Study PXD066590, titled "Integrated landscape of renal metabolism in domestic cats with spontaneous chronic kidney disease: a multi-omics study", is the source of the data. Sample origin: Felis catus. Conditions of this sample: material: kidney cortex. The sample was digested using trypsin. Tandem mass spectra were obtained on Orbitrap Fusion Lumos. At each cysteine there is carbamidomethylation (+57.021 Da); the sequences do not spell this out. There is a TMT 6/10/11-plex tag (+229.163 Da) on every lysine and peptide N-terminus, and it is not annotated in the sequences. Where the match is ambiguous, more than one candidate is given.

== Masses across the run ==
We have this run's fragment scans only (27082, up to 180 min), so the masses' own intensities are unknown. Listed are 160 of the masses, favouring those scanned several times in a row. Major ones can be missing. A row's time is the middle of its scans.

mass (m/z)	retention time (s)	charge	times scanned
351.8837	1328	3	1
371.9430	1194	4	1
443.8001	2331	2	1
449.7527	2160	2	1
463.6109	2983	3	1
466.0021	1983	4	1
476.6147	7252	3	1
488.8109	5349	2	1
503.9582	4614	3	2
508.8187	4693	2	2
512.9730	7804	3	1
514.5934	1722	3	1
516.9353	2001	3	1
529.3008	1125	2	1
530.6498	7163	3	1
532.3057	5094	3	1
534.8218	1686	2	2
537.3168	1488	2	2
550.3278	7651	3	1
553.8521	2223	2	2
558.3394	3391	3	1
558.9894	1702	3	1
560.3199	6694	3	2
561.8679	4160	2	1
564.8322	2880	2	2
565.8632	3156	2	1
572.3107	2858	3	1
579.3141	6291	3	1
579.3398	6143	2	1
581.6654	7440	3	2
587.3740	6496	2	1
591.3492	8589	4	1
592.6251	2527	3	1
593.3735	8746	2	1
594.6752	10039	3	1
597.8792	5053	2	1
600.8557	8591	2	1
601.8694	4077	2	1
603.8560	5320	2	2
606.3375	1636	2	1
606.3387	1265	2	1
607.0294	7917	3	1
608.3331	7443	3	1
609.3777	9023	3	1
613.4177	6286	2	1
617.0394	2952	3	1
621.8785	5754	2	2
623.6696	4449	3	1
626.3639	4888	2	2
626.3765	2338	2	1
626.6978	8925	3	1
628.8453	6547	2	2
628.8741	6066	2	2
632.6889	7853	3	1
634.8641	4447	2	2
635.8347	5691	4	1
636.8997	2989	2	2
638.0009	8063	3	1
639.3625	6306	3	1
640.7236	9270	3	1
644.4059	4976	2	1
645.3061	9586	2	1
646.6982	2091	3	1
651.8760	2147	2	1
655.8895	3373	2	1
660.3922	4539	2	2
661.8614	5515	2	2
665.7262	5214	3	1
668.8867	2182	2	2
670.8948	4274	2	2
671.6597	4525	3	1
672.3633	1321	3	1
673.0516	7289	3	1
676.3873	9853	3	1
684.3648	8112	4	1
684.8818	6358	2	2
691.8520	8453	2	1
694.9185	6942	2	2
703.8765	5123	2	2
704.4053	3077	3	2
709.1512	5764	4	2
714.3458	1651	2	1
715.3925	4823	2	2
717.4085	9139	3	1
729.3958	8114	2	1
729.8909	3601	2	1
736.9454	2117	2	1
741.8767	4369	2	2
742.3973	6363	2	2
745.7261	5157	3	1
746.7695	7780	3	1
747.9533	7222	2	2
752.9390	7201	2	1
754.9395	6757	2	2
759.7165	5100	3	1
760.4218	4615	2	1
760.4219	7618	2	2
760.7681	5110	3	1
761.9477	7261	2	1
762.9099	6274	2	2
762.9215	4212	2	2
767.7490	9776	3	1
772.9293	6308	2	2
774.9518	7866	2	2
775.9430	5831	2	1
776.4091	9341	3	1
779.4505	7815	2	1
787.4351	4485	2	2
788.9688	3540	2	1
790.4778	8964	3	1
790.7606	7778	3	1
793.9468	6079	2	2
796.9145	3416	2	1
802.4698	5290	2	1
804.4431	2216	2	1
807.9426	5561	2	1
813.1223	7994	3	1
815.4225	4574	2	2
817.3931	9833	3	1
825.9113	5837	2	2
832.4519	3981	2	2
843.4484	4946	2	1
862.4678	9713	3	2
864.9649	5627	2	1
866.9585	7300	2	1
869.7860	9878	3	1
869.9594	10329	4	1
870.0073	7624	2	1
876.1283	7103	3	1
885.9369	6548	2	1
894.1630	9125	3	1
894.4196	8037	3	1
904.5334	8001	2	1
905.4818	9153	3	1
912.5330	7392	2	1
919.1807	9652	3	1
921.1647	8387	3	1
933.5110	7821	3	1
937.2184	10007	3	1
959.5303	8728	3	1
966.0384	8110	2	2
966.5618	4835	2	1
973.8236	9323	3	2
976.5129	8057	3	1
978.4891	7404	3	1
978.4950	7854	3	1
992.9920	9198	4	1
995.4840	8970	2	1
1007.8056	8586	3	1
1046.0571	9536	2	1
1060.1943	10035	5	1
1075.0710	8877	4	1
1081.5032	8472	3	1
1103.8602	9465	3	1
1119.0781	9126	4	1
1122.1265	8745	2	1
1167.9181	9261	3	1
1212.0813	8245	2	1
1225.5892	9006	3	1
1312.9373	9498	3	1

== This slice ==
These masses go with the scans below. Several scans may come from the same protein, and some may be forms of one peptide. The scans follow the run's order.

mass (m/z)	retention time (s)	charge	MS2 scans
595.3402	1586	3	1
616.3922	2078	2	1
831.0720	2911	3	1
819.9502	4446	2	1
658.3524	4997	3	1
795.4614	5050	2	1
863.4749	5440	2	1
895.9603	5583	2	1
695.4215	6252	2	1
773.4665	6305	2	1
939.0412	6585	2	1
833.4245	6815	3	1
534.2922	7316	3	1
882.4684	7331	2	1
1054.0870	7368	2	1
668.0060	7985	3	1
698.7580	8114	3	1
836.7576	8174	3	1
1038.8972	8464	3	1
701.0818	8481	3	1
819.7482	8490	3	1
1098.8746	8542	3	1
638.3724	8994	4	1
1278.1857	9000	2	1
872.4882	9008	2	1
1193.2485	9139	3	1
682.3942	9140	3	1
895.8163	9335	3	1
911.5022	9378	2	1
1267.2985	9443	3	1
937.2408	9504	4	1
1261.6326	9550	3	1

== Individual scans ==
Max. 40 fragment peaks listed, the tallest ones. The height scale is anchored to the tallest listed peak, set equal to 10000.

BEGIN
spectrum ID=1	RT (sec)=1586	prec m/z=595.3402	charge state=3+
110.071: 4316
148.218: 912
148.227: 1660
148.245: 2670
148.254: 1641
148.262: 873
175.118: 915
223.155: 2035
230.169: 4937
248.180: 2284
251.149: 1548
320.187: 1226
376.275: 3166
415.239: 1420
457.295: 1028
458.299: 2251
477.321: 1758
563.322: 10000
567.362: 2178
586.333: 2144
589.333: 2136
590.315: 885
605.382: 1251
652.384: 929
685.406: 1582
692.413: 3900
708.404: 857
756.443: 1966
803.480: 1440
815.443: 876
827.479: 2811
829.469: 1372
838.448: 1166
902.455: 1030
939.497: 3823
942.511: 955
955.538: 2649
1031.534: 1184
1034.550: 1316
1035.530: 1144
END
Match: DQLVAAQHSQTK
Probability correct: 0.99
Interpreted peaks:
230.17 → cleaved tag
110.07 → imm(H)
692.41 → y4
376.28 → y1
827.48 → b6
955.54 → b7
586.33 → b3
589.33 → parent-H2O+++
756.44 → b5
477.32 → y2
685.41 → b4
415.24 → y5++
829.47 → y5
605.38 → y3
590.32 → b9++

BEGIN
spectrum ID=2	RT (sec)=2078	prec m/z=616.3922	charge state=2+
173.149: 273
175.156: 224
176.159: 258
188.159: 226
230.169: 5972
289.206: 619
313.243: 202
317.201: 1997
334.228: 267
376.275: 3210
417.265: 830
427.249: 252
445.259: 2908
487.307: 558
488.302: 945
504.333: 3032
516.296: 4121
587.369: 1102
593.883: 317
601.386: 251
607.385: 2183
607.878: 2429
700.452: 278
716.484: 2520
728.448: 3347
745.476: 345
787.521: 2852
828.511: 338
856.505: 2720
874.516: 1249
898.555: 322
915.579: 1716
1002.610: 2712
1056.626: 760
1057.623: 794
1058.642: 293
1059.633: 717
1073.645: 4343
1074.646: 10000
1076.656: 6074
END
Match: SQAVLQK
Probability correct: 0.98
Interpreted peaks:
230.17 → cleaved tag
516.30 → b3
728.45 → b5
376.28 → y1
504.33 → y2
445.26 → b2
787.52 → y5
856.51 → b6
716.48 → y4
607.88 → parent-NH3++
607.39 → parent-H2O++
317.20 → b1
915.58 → y6
488.30 → a3
417.27 → a2
289.21 → a1
487.31 → y2-NH3
828.51 → a6
898.56 → y6-NH3
700.45 → a5
427.25 → b2-H2O

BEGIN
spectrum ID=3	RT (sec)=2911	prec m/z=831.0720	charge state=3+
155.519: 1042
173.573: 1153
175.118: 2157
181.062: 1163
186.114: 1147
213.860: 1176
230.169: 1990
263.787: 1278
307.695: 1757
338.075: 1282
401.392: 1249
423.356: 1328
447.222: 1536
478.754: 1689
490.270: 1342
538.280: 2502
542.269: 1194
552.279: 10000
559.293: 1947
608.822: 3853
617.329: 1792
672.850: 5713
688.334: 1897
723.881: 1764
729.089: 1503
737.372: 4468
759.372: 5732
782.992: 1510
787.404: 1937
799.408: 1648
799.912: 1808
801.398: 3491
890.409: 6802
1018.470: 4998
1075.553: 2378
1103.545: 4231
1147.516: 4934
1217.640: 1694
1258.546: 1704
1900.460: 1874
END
Match: RLDGESSELQEQMAEQQQR
Probability correct: 0.99
Interpreted peaks:
552.28 → b8++
890.41 → y7
759.37 → y6
672.85 → b10++
1018.47 → y8
1147.52 → y9
737.37 → b11++
1103.55 → b8
608.82 → b9++
801.40 → b12++
1075.55 → a8
175.12 → y1
230.17 → cleaved tag
559.29 → y4
688.33 → y5
307.70 → b3++
1258.55 → y10-NH3
478.75 → b7-H2O++
542.27 → y4-NH3

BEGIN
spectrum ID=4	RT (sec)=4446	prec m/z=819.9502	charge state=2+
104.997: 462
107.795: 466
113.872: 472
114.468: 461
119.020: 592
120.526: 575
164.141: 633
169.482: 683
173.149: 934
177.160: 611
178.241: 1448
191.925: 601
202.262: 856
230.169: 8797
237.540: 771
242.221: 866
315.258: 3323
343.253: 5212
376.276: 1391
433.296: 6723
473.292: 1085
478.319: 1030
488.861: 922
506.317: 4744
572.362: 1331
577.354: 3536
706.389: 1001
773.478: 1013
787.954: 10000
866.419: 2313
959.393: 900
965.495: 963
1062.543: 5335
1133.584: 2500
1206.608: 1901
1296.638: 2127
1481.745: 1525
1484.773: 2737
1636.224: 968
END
Match: IYAPVCGTDGK
Probability correct: 0.99
Interpreted peaks:
230.17 → cleaved tag
433.30 → y2
1062.54 → y8
343.25 → b1
506.32 → b2
577.35 → b3
315.26 → a1
1133.58 → y9
866.42 → y6
1296.64 → y10
1206.61 → b9
376.28 → y1
478.32 → a2
773.48 → b5
706.39 → y5
965.50 → y7

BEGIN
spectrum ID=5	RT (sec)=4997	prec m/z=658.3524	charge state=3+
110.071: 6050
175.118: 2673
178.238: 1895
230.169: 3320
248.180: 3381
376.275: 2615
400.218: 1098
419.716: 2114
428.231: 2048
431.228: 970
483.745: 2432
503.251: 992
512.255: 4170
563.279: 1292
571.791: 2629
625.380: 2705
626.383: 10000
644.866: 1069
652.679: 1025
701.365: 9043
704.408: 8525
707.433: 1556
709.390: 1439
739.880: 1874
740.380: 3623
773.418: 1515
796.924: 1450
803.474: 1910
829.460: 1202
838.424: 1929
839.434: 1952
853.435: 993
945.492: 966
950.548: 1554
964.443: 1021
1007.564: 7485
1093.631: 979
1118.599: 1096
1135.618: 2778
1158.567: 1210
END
Match: VEAGDHQGFVPAVYVR
Probability correct: 0.90
Interpreted peaks:
701.37 → b5
704.41 → y6
1007.56 → y9
110.07 → imm(H)
512.26 → b8++
230.17 → cleaved tag
1135.62 → y10
175.12 → y1
483.75 → b7++
419.72 → b6++
839.43 → b6 iso1
838.42 → b6
803.47 → y7
950.55 → y8
1118.60 → y10-NH3
652.68 → parent-NH3+++
503.25 → b8-H2O++
431.23 → internal PAVY

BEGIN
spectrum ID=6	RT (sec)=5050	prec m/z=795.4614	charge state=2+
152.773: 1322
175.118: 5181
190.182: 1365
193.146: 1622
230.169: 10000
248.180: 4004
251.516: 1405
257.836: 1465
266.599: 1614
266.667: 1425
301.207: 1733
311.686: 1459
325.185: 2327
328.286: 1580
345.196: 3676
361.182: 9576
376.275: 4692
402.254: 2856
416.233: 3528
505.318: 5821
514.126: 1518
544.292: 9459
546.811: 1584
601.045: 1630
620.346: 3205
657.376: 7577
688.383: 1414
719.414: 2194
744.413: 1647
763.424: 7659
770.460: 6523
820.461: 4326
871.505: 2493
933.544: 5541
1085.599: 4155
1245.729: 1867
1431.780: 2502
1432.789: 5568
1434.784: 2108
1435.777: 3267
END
Match: DAQLITVDEK
Probability correct: 0.99
Interpreted peaks:
230.17 → cleaved tag
544.29 → b3
657.38 → b4
770.46 → b5
505.32 → y2
933.54 → y6
376.28 → y1
820.46 → y5
1085.60 → b8
345.20 → b1
416.23 → b2
620.35 → y3
871.51 → b6
719.41 → y4
1245.73 → y9

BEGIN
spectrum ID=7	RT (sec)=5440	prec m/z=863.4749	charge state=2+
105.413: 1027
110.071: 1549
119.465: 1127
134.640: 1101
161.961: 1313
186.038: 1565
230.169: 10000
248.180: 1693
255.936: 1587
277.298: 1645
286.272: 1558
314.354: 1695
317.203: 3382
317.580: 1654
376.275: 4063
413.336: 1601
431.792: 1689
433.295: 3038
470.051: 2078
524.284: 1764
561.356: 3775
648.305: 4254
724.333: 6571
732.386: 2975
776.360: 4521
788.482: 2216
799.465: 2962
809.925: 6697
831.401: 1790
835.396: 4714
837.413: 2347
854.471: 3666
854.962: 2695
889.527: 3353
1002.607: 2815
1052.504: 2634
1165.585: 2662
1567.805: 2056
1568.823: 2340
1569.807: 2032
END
Match: SYEDLTNIQGK
Probability correct: 0.99
Interpreted peaks:
230.17 → cleaved tag
724.33 → b4
376.28 → y1
561.36 → y3
854.47 → parent-H2O++
317.20 → b1
889.53 → y6
433.30 → y2
1002.61 → y7
854.96 → parent-NH3++
1165.59 → b8
1052.50 → b7
837.41 → b5
788.48 → y5

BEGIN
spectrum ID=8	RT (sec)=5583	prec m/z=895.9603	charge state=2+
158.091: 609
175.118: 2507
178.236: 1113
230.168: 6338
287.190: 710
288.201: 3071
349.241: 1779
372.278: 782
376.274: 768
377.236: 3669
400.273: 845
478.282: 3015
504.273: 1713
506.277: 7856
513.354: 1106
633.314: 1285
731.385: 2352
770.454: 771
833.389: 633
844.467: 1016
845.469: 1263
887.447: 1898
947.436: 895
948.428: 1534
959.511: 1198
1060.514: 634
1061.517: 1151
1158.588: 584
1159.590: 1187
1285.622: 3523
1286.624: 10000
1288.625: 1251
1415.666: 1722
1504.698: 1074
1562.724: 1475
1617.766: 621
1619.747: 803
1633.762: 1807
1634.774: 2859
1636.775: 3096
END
Match: FEPQINAEESEIR
Probability correct: 0.99
Interpreted peaks:
506.28 → b2
230.17 → cleaved tag
377.24 → b1
1285.62 → y11
288.20 → y2
478.28 → a2
175.12 → y1
731.39 → b4
887.45 → parent-NH3++
349.24 → a1
504.27 → y4
633.31 → y5
844.47 → b5
947.44 → y8
1060.51 → y9
833.39 → y7
158.09 → y1-NH3
1158.59 → b8

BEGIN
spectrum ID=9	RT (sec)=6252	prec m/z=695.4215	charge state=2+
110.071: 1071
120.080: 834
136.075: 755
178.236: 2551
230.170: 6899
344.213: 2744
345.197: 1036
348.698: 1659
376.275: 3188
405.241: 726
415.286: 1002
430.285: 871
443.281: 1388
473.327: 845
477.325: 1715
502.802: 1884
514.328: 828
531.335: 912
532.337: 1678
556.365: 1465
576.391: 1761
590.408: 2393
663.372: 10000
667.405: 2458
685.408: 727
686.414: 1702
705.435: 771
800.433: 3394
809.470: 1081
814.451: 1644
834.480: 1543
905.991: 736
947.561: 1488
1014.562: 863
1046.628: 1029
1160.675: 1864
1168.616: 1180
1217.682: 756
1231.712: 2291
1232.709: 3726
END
Match: NVLEDITK
Probability correct: 0.99
Interpreted peaks:
230.17 → cleaved tag
800.43 → b5
376.28 → y1
344.21 → b1
590.41 → y3
477.33 → y2
686.41 → parent-H2O++
834.48 → y5
947.56 → y6
556.37 → b3
443.28 → b2
1046.63 → y7
415.29 → a2
1014.56 → b7
705.44 → y4
685.41 → b4

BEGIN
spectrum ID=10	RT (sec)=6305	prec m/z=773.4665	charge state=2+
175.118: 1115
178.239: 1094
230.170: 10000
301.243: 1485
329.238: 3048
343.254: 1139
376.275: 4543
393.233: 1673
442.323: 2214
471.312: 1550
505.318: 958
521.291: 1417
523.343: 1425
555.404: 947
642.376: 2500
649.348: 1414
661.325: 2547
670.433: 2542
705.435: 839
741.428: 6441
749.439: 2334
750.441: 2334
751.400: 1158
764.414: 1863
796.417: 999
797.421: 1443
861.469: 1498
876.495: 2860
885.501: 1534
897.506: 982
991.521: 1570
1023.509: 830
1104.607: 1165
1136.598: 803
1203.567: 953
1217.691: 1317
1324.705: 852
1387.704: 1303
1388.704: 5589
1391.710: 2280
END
Match: VILN[+0.9840]GNSLEK
Probability correct: 0.99
Interpreted peaks:
230.17 → cleaved tag
376.28 → y1
329.24 → b1
876.50 → y6
670.43 → b4
442.32 → b2
991.52 → y7
301.24 → a1
1217.69 → y9
1104.61 → y8
505.32 → y2
555.40 → b3
705.44 → y4

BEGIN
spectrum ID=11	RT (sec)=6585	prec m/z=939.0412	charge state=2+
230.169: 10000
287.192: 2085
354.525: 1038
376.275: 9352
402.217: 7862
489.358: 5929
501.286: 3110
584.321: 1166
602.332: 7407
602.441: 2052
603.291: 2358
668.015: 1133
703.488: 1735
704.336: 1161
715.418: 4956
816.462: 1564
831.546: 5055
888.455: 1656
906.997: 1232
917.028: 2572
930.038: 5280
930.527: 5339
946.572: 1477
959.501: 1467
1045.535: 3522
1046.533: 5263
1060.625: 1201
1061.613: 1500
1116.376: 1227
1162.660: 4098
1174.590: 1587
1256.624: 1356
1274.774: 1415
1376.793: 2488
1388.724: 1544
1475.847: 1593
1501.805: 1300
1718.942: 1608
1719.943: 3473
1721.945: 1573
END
Match: GGSGDTLAATQSLLK
Probability correct: 0.95
Interpreted peaks:
230.17 → cleaved tag
376.28 → y1
489.36 → y2
930.53 → parent-NH3++
930.04 → parent-H2O++
715.42 → y12-NH3++
603.29 → b5
287.19 → b1
602.44 → y3
888.46 → b8
1388.72 → b13
959.50 → b9
1274.77 → y10
1501.81 → b14
704.34 → b6
Likely also present: GDVTITNDGATILK (2+, m/z 938.54): b2 402.22, b3 501.29, b4 602.33, y4 703.49, b6 816.46, y6 831.55, y7 946.57, b8 1045.54

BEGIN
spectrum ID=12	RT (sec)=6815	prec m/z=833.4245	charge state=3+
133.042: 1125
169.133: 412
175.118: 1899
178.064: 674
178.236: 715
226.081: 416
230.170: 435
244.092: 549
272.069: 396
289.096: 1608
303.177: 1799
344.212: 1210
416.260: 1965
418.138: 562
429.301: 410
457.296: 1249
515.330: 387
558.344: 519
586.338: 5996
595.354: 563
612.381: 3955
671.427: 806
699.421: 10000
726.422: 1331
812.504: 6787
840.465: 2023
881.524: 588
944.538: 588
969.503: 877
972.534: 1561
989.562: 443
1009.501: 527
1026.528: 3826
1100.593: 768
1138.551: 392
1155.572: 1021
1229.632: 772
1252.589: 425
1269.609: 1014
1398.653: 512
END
Match: NIELICQENEGENNPVLQR
Probability correct: 0.99
Interpreted peaks:
699.42 → b4
812.50 → b5
586.34 → b3
612.38 → y5
1026.53 → y9
840.47 → y7
416.26 → y3
175.12 → y1
303.18 → y2
289.10 → internal CQ
972.53 → b6
726.42 → y6
457.30 → b2
344.21 → b1
133.04 → imm(C(cam))
1155.57 → y10
1269.61 → y11
969.50 → y8
671.43 → a4
1229.63 → b8
1100.59 → b7
944.54 → a6
595.35 → y5-NH3
418.14 → internal CQE
244.09 → internal EN
1009.50 → y9-NH3
558.34 → a3
1398.65 → y12
230.17 → cleaved tag
1252.59 → y11-NH3
226.08 → internal EN-H2O
429.30 → a2
1138.55 → y10-NH3
515.33 → y4

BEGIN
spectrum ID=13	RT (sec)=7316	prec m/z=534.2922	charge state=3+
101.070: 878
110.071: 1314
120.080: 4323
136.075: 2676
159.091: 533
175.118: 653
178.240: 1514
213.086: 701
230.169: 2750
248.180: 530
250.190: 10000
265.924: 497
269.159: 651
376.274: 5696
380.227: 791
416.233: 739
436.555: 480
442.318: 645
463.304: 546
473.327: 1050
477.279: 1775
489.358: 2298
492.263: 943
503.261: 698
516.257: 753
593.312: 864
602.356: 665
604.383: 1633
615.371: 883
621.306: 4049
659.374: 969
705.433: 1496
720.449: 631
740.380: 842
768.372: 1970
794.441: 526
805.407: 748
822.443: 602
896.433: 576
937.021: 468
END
Match: FDEFQTDLK
Probability correct: 0.99
Interpreted peaks:
376.27 → y1
120.08 → imm(F)
621.31 → b3
230.17 → cleaved tag
489.36 → y2
768.37 → b4
604.38 → y3
705.43 → y4
492.26 → b2
101.07 → imm(Q)
593.31 → a3
740.38 → a4
896.43 → b5

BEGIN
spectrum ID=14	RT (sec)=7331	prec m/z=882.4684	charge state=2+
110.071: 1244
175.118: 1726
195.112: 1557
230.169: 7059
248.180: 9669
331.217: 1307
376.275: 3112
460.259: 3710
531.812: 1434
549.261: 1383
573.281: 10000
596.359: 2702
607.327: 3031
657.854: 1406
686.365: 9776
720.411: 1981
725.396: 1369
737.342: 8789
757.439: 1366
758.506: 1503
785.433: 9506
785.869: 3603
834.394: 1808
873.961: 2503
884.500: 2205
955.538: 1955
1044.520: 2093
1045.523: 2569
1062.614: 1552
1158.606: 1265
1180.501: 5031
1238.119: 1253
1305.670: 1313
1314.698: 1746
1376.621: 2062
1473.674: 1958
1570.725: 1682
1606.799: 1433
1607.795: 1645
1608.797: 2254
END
Match: TEFISTMEGYK
Probability correct: 0.99
Interpreted peaks:
230.17 → cleaved tag
460.26 → b2
376.28 → y1
607.33 → b3
596.36 → y3
1045.52 → y7 iso1
1044.52 → y7
720.41 → b4
725.40 → y4
331.22 → b1

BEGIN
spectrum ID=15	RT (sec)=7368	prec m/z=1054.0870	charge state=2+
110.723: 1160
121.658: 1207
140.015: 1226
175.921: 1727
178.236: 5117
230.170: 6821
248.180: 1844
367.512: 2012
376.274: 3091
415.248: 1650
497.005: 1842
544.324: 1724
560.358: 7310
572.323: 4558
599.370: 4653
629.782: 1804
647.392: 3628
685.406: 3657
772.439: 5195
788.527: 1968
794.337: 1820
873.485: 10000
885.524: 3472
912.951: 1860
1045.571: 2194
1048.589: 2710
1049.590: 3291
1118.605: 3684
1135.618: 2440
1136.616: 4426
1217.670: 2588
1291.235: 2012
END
Match: VNELSLYSVPESPSK
Probability correct: 0.99
Interpreted peaks:
873.49 → y6
560.36 → y3
230.17 → cleaved tag
772.44 → b5
572.32 → b3
685.41 → b4
647.39 → y4
885.52 → b6
1049.59 → b7 iso1
376.27 → y1
1048.59 → b7
1217.67 → b9-NH3
1135.62 → b8
1045.57 → parent-NH3++
544.32 → a3

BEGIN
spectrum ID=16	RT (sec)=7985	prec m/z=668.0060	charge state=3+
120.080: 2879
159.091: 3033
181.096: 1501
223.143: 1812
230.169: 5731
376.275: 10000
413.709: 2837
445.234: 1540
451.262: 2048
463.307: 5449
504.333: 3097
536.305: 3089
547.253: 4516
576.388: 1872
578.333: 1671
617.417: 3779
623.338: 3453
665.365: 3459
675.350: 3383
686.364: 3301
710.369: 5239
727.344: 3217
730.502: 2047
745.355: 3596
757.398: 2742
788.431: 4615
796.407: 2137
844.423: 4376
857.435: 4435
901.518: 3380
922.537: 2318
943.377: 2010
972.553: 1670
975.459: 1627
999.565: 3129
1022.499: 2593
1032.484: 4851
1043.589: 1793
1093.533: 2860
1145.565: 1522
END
Match: DSDPTVMGIFSSCK
Probability correct: 0.99
Interpreted peaks:
376.28 → y1
230.17 → cleaved tag
710.37 → y4
1032.48 → b8
547.25 → b3
857.44 → y5
844.42 → b6
745.36 → b5
623.34 → y3
727.34 → b5-H2O
536.31 → y2
120.08 → imm(F)
975.46 → b7
1145.57 → b9

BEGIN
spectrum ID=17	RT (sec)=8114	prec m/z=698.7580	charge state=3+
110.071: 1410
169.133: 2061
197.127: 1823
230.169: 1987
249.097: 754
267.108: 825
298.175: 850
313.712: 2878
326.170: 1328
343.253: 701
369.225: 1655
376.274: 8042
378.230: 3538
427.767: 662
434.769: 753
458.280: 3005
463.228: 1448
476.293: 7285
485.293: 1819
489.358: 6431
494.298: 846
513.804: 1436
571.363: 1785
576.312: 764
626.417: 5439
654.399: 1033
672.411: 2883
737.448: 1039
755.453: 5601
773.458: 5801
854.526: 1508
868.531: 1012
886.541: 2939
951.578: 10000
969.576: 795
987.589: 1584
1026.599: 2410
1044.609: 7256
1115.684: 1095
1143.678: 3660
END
Match: LDITTLTGVPVEHIK
Probability correct: 0.99
Interpreted peaks:
951.58 → y6
376.27 → y1
476.29 → y6++
1044.61 → b8
489.36 → y2
773.46 → b5
755.45 → y4
626.42 → y3
1143.68 → b9
378.23 → y4++
458.28 → b2
886.54 → b6
672.41 → b4
313.71 → y3++
1026.60 → b8-H2O
169.13 → internal VP-CO
230.17 → cleaved tag
197.13 → internal VP
571.36 → b3
369.23 → y4-H2O++
987.59 → b7
854.53 → y5
463.23 → internal PVEH
110.07 → imm(H)
326.17 → internal PVE
1115.68 → a9
737.45 → y4-H2O
654.40 → b4-H2O
868.53 → b6-H2O
267.11 → internal EH
969.58 → b7-H2O
576.31 → internal PVEHI
249.10 → internal EH-H2O
343.25 → b1
427.77 → y5++

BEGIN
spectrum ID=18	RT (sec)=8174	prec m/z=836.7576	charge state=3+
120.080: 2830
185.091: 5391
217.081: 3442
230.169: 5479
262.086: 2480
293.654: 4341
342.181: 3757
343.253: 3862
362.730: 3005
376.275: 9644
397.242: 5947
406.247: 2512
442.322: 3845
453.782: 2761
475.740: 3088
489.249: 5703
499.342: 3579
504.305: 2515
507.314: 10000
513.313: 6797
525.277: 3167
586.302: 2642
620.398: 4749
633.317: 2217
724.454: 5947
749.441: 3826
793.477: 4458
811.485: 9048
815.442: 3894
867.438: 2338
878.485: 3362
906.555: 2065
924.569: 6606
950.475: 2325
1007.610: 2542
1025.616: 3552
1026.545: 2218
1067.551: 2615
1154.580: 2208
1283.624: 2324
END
Match: DSGPPPSTVSEAEFEEIMK
Probability correct: 0.99
Interpreted peaks:
507.31 → y2
376.28 → y1
489.25 → b3
230.17 → cleaved tag
620.40 → y3
749.44 → y4
878.49 → y5
120.08 → imm(F)
586.30 → b4
1067.55 → b9
867.44 → b7
950.48 → b8-H2O
1283.62 → b11
1154.58 → b10

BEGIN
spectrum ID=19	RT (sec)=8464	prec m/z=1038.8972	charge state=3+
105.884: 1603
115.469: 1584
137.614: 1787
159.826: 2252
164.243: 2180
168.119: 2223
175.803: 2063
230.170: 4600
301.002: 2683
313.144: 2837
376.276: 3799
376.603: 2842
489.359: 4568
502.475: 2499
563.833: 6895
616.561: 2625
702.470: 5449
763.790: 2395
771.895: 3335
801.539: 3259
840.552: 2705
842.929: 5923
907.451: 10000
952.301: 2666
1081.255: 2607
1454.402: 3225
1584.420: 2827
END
Match: KNPGVGN[+0.9840]GDDEAAELMQQVNVLK
Probability correct: 0.80
Lower-ranked matches: KN[+0.9840]PGVGNGDDEAAELMQQVNVLK (prob. 0.05)
Too few site-determining ions to place the modification firmly.
Interpreted peaks (best match):
907.45 → b14++
563.83 → b7++
842.93 → b13++
702.47 → y4
230.17 → cleaved tag
489.36 → y2
376.28 → y1
771.90 → b11++
801.54 → y5

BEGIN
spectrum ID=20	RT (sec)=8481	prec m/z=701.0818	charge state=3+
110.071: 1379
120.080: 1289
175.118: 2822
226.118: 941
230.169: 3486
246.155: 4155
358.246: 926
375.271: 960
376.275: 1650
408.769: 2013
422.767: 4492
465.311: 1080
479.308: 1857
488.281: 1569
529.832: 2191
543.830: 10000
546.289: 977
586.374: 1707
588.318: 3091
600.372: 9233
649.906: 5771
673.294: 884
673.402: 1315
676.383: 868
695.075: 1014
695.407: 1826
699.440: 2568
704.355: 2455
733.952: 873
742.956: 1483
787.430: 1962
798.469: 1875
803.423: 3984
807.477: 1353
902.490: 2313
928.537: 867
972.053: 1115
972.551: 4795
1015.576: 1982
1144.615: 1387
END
Match: KQELELVVSELEAR
Probability correct: 0.99
Interpreted peaks:
543.83 → b5++
600.37 → b6++
649.91 → b7++
422.77 → b3++
246.16 → y2
803.42 → y7
230.17 → cleaved tag
175.12 → y1
699.44 → b8++
704.36 → y6
902.49 → y8
1015.58 → y9
798.47 → b10-H2O++
479.31 → b4++
695.41 → parent-NH3+++
488.28 → y4
742.96 → b9++
1144.62 → y10
807.48 → b10++
695.08 → parent-H2O+++
358.25 → b2++
733.95 → b9-H2O++
928.54 → b12++

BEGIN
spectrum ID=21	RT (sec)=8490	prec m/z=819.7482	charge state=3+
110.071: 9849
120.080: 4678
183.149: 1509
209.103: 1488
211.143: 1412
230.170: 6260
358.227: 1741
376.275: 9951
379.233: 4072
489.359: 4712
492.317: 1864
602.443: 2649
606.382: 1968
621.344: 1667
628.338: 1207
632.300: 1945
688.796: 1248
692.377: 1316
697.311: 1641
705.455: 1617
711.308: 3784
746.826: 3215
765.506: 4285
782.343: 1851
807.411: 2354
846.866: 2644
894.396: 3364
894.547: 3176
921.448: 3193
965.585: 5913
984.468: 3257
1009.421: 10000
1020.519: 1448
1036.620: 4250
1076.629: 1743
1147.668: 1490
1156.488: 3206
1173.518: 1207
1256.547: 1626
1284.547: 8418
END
Match: QNCFDDFQHAAEYLIK
Probability correct: 0.99
Interpreted peaks:
1009.42 → b6
376.28 → y1
110.07 → imm(H)
1284.55 → b8
230.17 → cleaved tag
965.59 → y6
489.36 → y2
120.08 → imm(F)
765.51 → y4
1036.62 → y7
711.31 → b9++
894.40 → b5
746.83 → b10++
1156.49 → b7
894.55 → y5
602.44 → y3
846.87 → b12++
632.30 → b3
782.34 → b11++
358.23 → b1
1256.55 → a8
209.10 → internal HA

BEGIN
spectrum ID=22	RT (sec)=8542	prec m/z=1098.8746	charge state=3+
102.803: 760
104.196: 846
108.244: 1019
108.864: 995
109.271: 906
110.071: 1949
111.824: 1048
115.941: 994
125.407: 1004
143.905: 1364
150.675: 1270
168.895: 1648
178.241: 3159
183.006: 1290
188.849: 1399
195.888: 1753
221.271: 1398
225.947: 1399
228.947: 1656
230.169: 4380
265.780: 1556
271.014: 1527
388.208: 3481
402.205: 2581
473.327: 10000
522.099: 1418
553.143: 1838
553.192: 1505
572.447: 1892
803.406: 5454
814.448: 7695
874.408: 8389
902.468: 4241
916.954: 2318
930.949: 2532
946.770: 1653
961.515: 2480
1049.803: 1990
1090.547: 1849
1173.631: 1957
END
Match: LCYHVLGTDQSEDILCAEFPDEPK
Probability correct: 0.90
Interpreted peaks:
473.33 → y2
874.41 → b13++
814.45 → y5
803.41 → b4
230.17 → cleaved tag
902.47 → b5
402.21 → b4++
930.95 → b14++
961.52 → y6
1173.63 → b8
110.07 → imm(H)
1090.55 → y7

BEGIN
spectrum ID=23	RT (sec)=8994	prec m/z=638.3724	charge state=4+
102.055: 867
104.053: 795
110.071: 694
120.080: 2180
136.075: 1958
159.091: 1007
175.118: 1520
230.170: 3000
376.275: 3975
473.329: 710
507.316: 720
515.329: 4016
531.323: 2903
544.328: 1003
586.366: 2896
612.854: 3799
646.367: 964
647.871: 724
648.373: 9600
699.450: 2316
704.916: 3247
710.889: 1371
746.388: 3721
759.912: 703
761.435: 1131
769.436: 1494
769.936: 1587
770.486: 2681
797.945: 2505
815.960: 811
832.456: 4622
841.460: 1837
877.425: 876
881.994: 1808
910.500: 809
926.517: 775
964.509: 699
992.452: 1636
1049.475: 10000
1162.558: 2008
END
Match: DKPVYYALEGSVAIAGAVIR
Probability correct: 0.99
Interpreted peaks:
648.37 → b7++
832.46 → b11-H2O++
515.33 → y5
612.85 → b6++
704.92 → b8++
230.17 → cleaved tag
531.32 → b5++
586.37 → y6
770.49 → y8
797.95 → b10++
699.45 → y7
136.08 → imm(Y)
841.46 → b11++
881.99 → b12-H2O++
769.94 → b9++ iso1
175.12 → y1
769.44 → b9++
102.06 → imm(E)
926.52 → b13++

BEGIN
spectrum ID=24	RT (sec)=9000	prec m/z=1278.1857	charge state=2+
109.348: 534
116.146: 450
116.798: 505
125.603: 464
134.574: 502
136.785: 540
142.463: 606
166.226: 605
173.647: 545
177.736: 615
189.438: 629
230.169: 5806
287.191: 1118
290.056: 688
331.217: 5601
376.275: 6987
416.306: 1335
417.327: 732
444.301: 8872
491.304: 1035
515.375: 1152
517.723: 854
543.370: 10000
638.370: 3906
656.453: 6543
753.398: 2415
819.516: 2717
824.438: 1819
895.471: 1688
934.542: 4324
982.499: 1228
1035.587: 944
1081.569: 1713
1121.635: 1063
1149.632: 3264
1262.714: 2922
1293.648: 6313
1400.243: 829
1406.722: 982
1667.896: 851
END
Match: TIVLYDTNLPDVSAADFDK
Probability correct: 0.99
Interpreted peaks:
543.37 → b3
444.30 → b2
376.28 → y1
656.45 → b4
1293.65 → y10
230.17 → cleaved tag
331.22 → b1
934.54 → b6
638.37 → y3
1149.63 → b8
1262.71 → b9
819.52 → b5
753.40 → y4
824.44 → y5
1081.57 → y8
895.47 → y6
416.31 → a2
982.50 → y7
515.38 → a3
1121.64 → a8
491.30 → y2
1406.72 → y11
1035.59 → b7

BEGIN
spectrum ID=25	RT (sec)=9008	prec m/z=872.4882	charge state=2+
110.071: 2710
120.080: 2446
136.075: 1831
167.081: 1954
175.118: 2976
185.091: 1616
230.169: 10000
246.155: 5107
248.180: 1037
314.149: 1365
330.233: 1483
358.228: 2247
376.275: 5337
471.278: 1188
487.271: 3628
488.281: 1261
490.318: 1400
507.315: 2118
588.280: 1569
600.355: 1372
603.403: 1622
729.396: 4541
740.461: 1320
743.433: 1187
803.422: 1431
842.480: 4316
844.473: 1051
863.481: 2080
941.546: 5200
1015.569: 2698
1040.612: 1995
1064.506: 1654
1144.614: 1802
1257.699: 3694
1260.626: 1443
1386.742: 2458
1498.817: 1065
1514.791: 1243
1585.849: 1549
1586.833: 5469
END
Against scan 20, the neutral mass is about 357.26 Da lighter. Recurring here: scan 20's y1, y2, y4, y7, y9 and y10.
Match: QELELVVSELEAR
Probability correct: 0.99
Interpreted peaks:
230.17 → cleaved tag
941.55 → b6
246.16 → y2
729.40 → b4
842.48 → b5
1257.70 → y11
487.27 → b2
175.12 → y1
1015.57 → y9
1386.74 → y12
358.23 → b1
863.48 → parent-H2O++
1040.61 → b7
1144.61 → y10
330.23 → a1
803.42 → y7
600.36 → b3
488.28 → y4
1498.82 → b11

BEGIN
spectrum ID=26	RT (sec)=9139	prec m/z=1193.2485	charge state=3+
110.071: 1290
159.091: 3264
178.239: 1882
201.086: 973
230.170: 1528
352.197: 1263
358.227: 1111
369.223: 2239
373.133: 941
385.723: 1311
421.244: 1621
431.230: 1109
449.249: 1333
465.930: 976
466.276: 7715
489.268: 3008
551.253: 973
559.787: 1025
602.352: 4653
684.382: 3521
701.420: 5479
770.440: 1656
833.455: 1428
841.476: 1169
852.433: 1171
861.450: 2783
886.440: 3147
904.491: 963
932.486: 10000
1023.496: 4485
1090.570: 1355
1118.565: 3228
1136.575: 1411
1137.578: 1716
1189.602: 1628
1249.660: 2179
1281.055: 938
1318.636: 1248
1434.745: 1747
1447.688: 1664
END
Match: GAMLVCAWAEEGADALGPDGQLLHSDAFPPPR
Probability correct: 0.99
Interpreted peaks:
932.49 → b7
466.28 → y4
701.42 → b5
602.35 → b4
1023.50 → y9
684.38 → y6
159.09 → imm(W)
1118.57 → b8
886.44 → y8
489.27 → b3
861.45 → b6
369.22 → y3
1249.66 → y11
1434.75 → y13
1137.58 → y10 iso1
1447.69 → b11
1189.60 → b9
230.17 → cleaved tag
833.46 → a6
1136.58 → y10
1090.57 → a8
449.25 → y4-NH3
110.07 → imm(H)
352.20 → y3-NH3
1318.64 → b10
852.43 → y16++
358.23 → b2
559.79 → y10-H2O++
201.09 → internal AE
904.49 → a7
373.13 → internal EGAD

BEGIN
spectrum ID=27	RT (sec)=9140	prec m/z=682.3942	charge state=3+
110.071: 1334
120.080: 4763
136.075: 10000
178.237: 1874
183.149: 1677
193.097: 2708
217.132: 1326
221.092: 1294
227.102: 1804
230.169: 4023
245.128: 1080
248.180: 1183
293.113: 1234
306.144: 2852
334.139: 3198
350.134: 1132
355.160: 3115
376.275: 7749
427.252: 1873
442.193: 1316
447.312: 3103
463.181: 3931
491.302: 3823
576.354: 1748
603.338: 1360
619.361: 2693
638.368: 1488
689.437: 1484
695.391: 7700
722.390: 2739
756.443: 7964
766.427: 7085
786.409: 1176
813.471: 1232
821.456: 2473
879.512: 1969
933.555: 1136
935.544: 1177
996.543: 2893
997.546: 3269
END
Match: IVEANPLLEAFGN[+0.9840]AK
Probability correct: 0.75
Interpreted peaks:
756.44 → b5
376.28 → y1
766.43 → y5
120.08 → imm(F)
230.17 → cleaved tag
447.31 → y2
619.36 → y4
427.25 → internal LLEA

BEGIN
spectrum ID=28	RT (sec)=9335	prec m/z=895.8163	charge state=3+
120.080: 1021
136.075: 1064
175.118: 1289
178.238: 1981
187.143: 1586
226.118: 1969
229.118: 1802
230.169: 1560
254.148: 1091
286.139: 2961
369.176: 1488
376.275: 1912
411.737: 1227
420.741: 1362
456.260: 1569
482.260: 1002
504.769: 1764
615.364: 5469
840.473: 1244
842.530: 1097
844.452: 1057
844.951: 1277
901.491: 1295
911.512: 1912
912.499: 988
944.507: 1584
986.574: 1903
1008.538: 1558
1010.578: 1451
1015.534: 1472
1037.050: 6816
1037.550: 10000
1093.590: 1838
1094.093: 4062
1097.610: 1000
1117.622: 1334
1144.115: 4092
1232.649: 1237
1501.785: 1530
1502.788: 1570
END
Match: VANTPQAVSSPTADMGMALLLAAAR
Probability correct: 0.90
Interpreted peaks:
615.36 → b4
286.14 → internal SPT
911.51 → b7
986.57 → y10
1502.79 → y15 iso1
230.17 → cleaved tag
1501.79 → y15
1010.58 → b8
1117.62 → y11
175.12 → y1
840.47 → b6
1232.65 → y12
1097.61 → b9

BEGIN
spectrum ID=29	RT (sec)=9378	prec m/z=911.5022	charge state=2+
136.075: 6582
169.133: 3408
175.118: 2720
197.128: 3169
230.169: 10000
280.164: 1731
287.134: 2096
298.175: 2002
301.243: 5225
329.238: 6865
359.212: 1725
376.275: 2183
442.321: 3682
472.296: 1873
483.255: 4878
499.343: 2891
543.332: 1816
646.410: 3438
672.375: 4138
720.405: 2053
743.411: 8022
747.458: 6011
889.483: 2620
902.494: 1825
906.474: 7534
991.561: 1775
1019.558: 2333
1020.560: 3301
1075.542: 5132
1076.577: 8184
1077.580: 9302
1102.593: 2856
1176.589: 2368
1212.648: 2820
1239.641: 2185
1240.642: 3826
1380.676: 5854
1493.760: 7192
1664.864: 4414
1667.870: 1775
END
Match: VLGFTPEEITSMLR
Probability correct: 0.99
Interpreted peaks:
230.17 → cleaved tag
1493.76 → y13
329.24 → b1
747.46 → b5
1380.68 → y12
301.24 → a1
1075.54 → y9
442.32 → b2
646.41 → b4
499.34 → b3
1102.59 → b8
175.12 → y1
1176.59 → y10
720.41 → y6
902.49 → parent-H2O++

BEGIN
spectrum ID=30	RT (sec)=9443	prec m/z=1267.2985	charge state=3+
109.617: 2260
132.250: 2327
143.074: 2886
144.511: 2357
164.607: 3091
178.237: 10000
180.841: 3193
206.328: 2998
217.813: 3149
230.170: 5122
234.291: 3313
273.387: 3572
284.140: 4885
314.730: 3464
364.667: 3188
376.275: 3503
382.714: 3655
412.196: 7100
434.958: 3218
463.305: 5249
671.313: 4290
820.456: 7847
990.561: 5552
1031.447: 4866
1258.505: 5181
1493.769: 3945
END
Match: M[+15.9949]NEDTGSDYITPWQLSQVVDGGGIGIVEESK isolated at M+1
Probability correct: 0.60
Interpreted peaks:
820.46 → y5
412.20 → internal PWQ
990.56 → y7
463.31 → y2
1258.51 → b9
230.17 → cleaved tag
1031.45 → b8-CH4SO
671.31 → b4-CH4SO
376.28 → y1

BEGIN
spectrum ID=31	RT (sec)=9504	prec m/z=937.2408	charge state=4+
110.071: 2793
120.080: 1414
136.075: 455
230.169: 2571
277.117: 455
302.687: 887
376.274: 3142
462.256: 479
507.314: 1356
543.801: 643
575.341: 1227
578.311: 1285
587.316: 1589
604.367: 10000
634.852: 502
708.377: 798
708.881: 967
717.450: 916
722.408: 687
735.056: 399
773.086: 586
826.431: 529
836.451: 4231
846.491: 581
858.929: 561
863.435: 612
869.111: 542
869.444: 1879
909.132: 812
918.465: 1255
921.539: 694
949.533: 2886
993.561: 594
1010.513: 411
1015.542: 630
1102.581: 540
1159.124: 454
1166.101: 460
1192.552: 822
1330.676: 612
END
Match: TMLFNIHSLEWDKELCEFFEIPMK isolated at M+1
Probability correct: 0.99
Interpreted peaks:
604.37 → y3
836.45 → b5
376.27 → y1
949.53 → b6
110.07 → imm(H)
230.17 → cleaved tag
869.44 → b17+++ iso1
587.32 → b8++
120.08 → imm(F)
507.31 → y2
578.31 → b8-H2O++
575.34 → b3
708.88 → b10++ iso1
717.45 → y4
302.69 → y3++
708.38 → b10++
921.54 → a6
722.41 → b4
543.80 → b7++
993.56 → y6
846.49 → y5
858.93 → b12++
869.11 → b17+++
634.85 → b9-H2O++
462.26 → b2
277.12 → internal EF
735.06 → b14+++

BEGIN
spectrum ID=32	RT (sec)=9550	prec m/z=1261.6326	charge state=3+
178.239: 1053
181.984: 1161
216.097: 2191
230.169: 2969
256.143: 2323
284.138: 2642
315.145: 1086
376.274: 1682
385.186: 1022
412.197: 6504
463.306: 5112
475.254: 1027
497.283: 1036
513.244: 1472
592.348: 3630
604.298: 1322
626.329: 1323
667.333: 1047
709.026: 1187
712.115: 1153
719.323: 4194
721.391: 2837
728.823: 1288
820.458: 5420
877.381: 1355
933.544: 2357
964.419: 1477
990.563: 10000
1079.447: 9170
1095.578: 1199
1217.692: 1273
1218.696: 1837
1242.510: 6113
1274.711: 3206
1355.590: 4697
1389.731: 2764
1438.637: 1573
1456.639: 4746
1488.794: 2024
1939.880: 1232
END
Match: MNEDTGSDYITPWQLSQVVDGGGIGIVEESK
Probability correct: 0.99
Interpreted peaks:
990.56 → y7
1079.45 → b8
412.20 → internal PWQ
1242.51 → b9
820.46 → y5
463.31 → y2
1456.64 → b11
1355.59 → b10
719.32 → b4
592.35 → y3
1274.71 → y11
230.17 → cleaved tag
721.39 → y4
1389.73 → y12
284.14 → internal PW
933.54 → y6
256.14 → internal PW-CO
216.10 → internal SQ
1488.79 → y13
1218.70 → y10 iso1
376.27 → y1
1438.64 → b11-H2O
964.42 → b7
513.24 → internal TPWQ
877.38 → b6
604.30 → b3
1217.69 → y10
315.15 → internal WQ
475.25 → b2
385.19 → internal TPW

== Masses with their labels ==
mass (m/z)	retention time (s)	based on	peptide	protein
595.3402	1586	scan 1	DQLVAAQHSQTK	SPTA1
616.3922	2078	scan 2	SQAVLQK	MICOS complex subunit MIC13 (A0ABI7ZTI4)
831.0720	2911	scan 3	RLDGESSELQEQMAEQQQR	MYH14
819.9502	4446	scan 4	IYAPVCGTDGK	SPINK1
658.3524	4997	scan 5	VEAGDHQGFVPAVYVR	SPTA1
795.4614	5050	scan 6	DAQLITVDEK	NDUFS4
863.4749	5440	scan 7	SYEDLTNIQGK	SPTA1
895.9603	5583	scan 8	FEPQINAEESEIR	glycerol kinase (A0ABI7YSC8)
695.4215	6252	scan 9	NVLEDITK	COMMD8
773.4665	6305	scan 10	VILN[+0.9840]GNSLEK	PTGR2
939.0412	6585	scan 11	GGSGDTLAATQSLLK	SPTA1
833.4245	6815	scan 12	NIELICQENEGENNPVLQR	MAPRE1
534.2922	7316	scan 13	FDEFQTDLK	SPTA1
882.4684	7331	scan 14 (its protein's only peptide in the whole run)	TEFISTMEGYK	GGH (rests on one peptide)
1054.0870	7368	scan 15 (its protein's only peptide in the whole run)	VNELSLYSVPESPSK	APOO (rests on one peptide)
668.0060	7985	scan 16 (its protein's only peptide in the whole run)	DSDPTVMGIFSSCK	ADGRE1 (rests on one peptide)
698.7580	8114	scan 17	LDITTLTGVPVEHIK	NDUFS4
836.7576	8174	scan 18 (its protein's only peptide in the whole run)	DSGPPPSTVSEAEFEEIMK	CPSF7 (rests on one peptide)
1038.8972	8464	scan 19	KNPGVGN[+0.9840]GDDEAAELMQQVNVLK (site uncertain)	MAPRE1
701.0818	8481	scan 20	KQELELVVSELEAR	MYH14
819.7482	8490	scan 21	QNCFDDFQHAAEYLIK	PREP
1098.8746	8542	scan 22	LCYHVLGTDQSEDILCAEFPDEPK	PREP
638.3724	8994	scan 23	DKPVYYALEGSVAIAGAVIR	glycerol kinase (A0ABI7YSC8)
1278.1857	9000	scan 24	TIVLYDTNLPDVSAADFDK	KHK
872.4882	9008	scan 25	QELELVVSELEAR	MYH14
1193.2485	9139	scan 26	GAMLVCAWAEEGADALGPDGQLLHSDAFPPPR	KHK
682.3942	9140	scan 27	IVEANPLLEAFGN[+0.9840]AK (uncertain)	MYO6, if the peptide is right
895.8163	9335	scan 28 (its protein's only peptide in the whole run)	VANTPQAVSSPTADMGMALLLAAAR	Glyoxylate and hydroxypyruvate reductase (A0ABI7VSW4) (rests on one peptide)
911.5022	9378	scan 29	VLGFTPEEITSMLR	MYH14
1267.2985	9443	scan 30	M[+15.9949]NEDTGSDYITPWQLSQVVDGGGIGIVEESK isolated at M+1 (uncertain)	PTGR2, if the peptide is right
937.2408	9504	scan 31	TMLFNIHSLEWDKELCEFFEIPMK isolated at M+1	glycerol kinase (A0ABI7YSC8)
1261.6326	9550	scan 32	MNEDTGSDYITPWQLSQVVDGGGIGIVEESK	PTGR2

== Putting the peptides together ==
- Scans 1, 5, 7, 11 and 13: 5 peptides of Spectrin alpha, erythrocytic 1 (SPTA1, A0ABI7X200). These scans cover residues 71-81, 1036-1051, 1139-1147, 1864-1878 and 2010-2021 of its 2436 residues.
- Scans 3, 20, 25 and 29: 4 peptides of Myosin heavy chain 14 (MYH14, A0ABI8A7B1). These scans cover residues 362-375, 885-898 and 1027-1045 of its 1949 residues.
- Scans 6 and 17: 2 peptides of NADH dehydrogenase [ubiquinone] iron-sulfur protein 4, mitochondrial (NDUFS4, A0ABI7XQT1). These scans cover residues 49-73 of its 220 residues.
- Scans 8, 23 and 31: 3 peptides of glycerol kinase (GK, A0ABI7YSC8). These scans cover residues 233-256, 339-358 and 547-559 of its 613 residues.
- Scans 10 and 32: 2 peptides of Prostaglandin reductase 2 (PTGR2, A0ABI8A830). These scans cover residues 114-144 and 165-174 of its 409 residues. Scan 30 may belong here too.
- Scans 12 and 19: 2 peptides of End-binding protein 1 (MAPRE1, A0ABI7ZAR0). These scans cover residues 182-204 and 223-241 of its 294 residues.
- Scans 21 and 22: 2 peptides of Prolyl endopeptidase (PREP, A0ABI7VX42). These scans cover residues 231-254 and 545-560 of its 731 residues.
- Scans 24 and 26: 2 peptides of Carbohydrate kinase PfkB domain-containing protein (KHK, A0ABI7XFM4). These scans cover residues 154-172 and 263-294 of its 343 residues.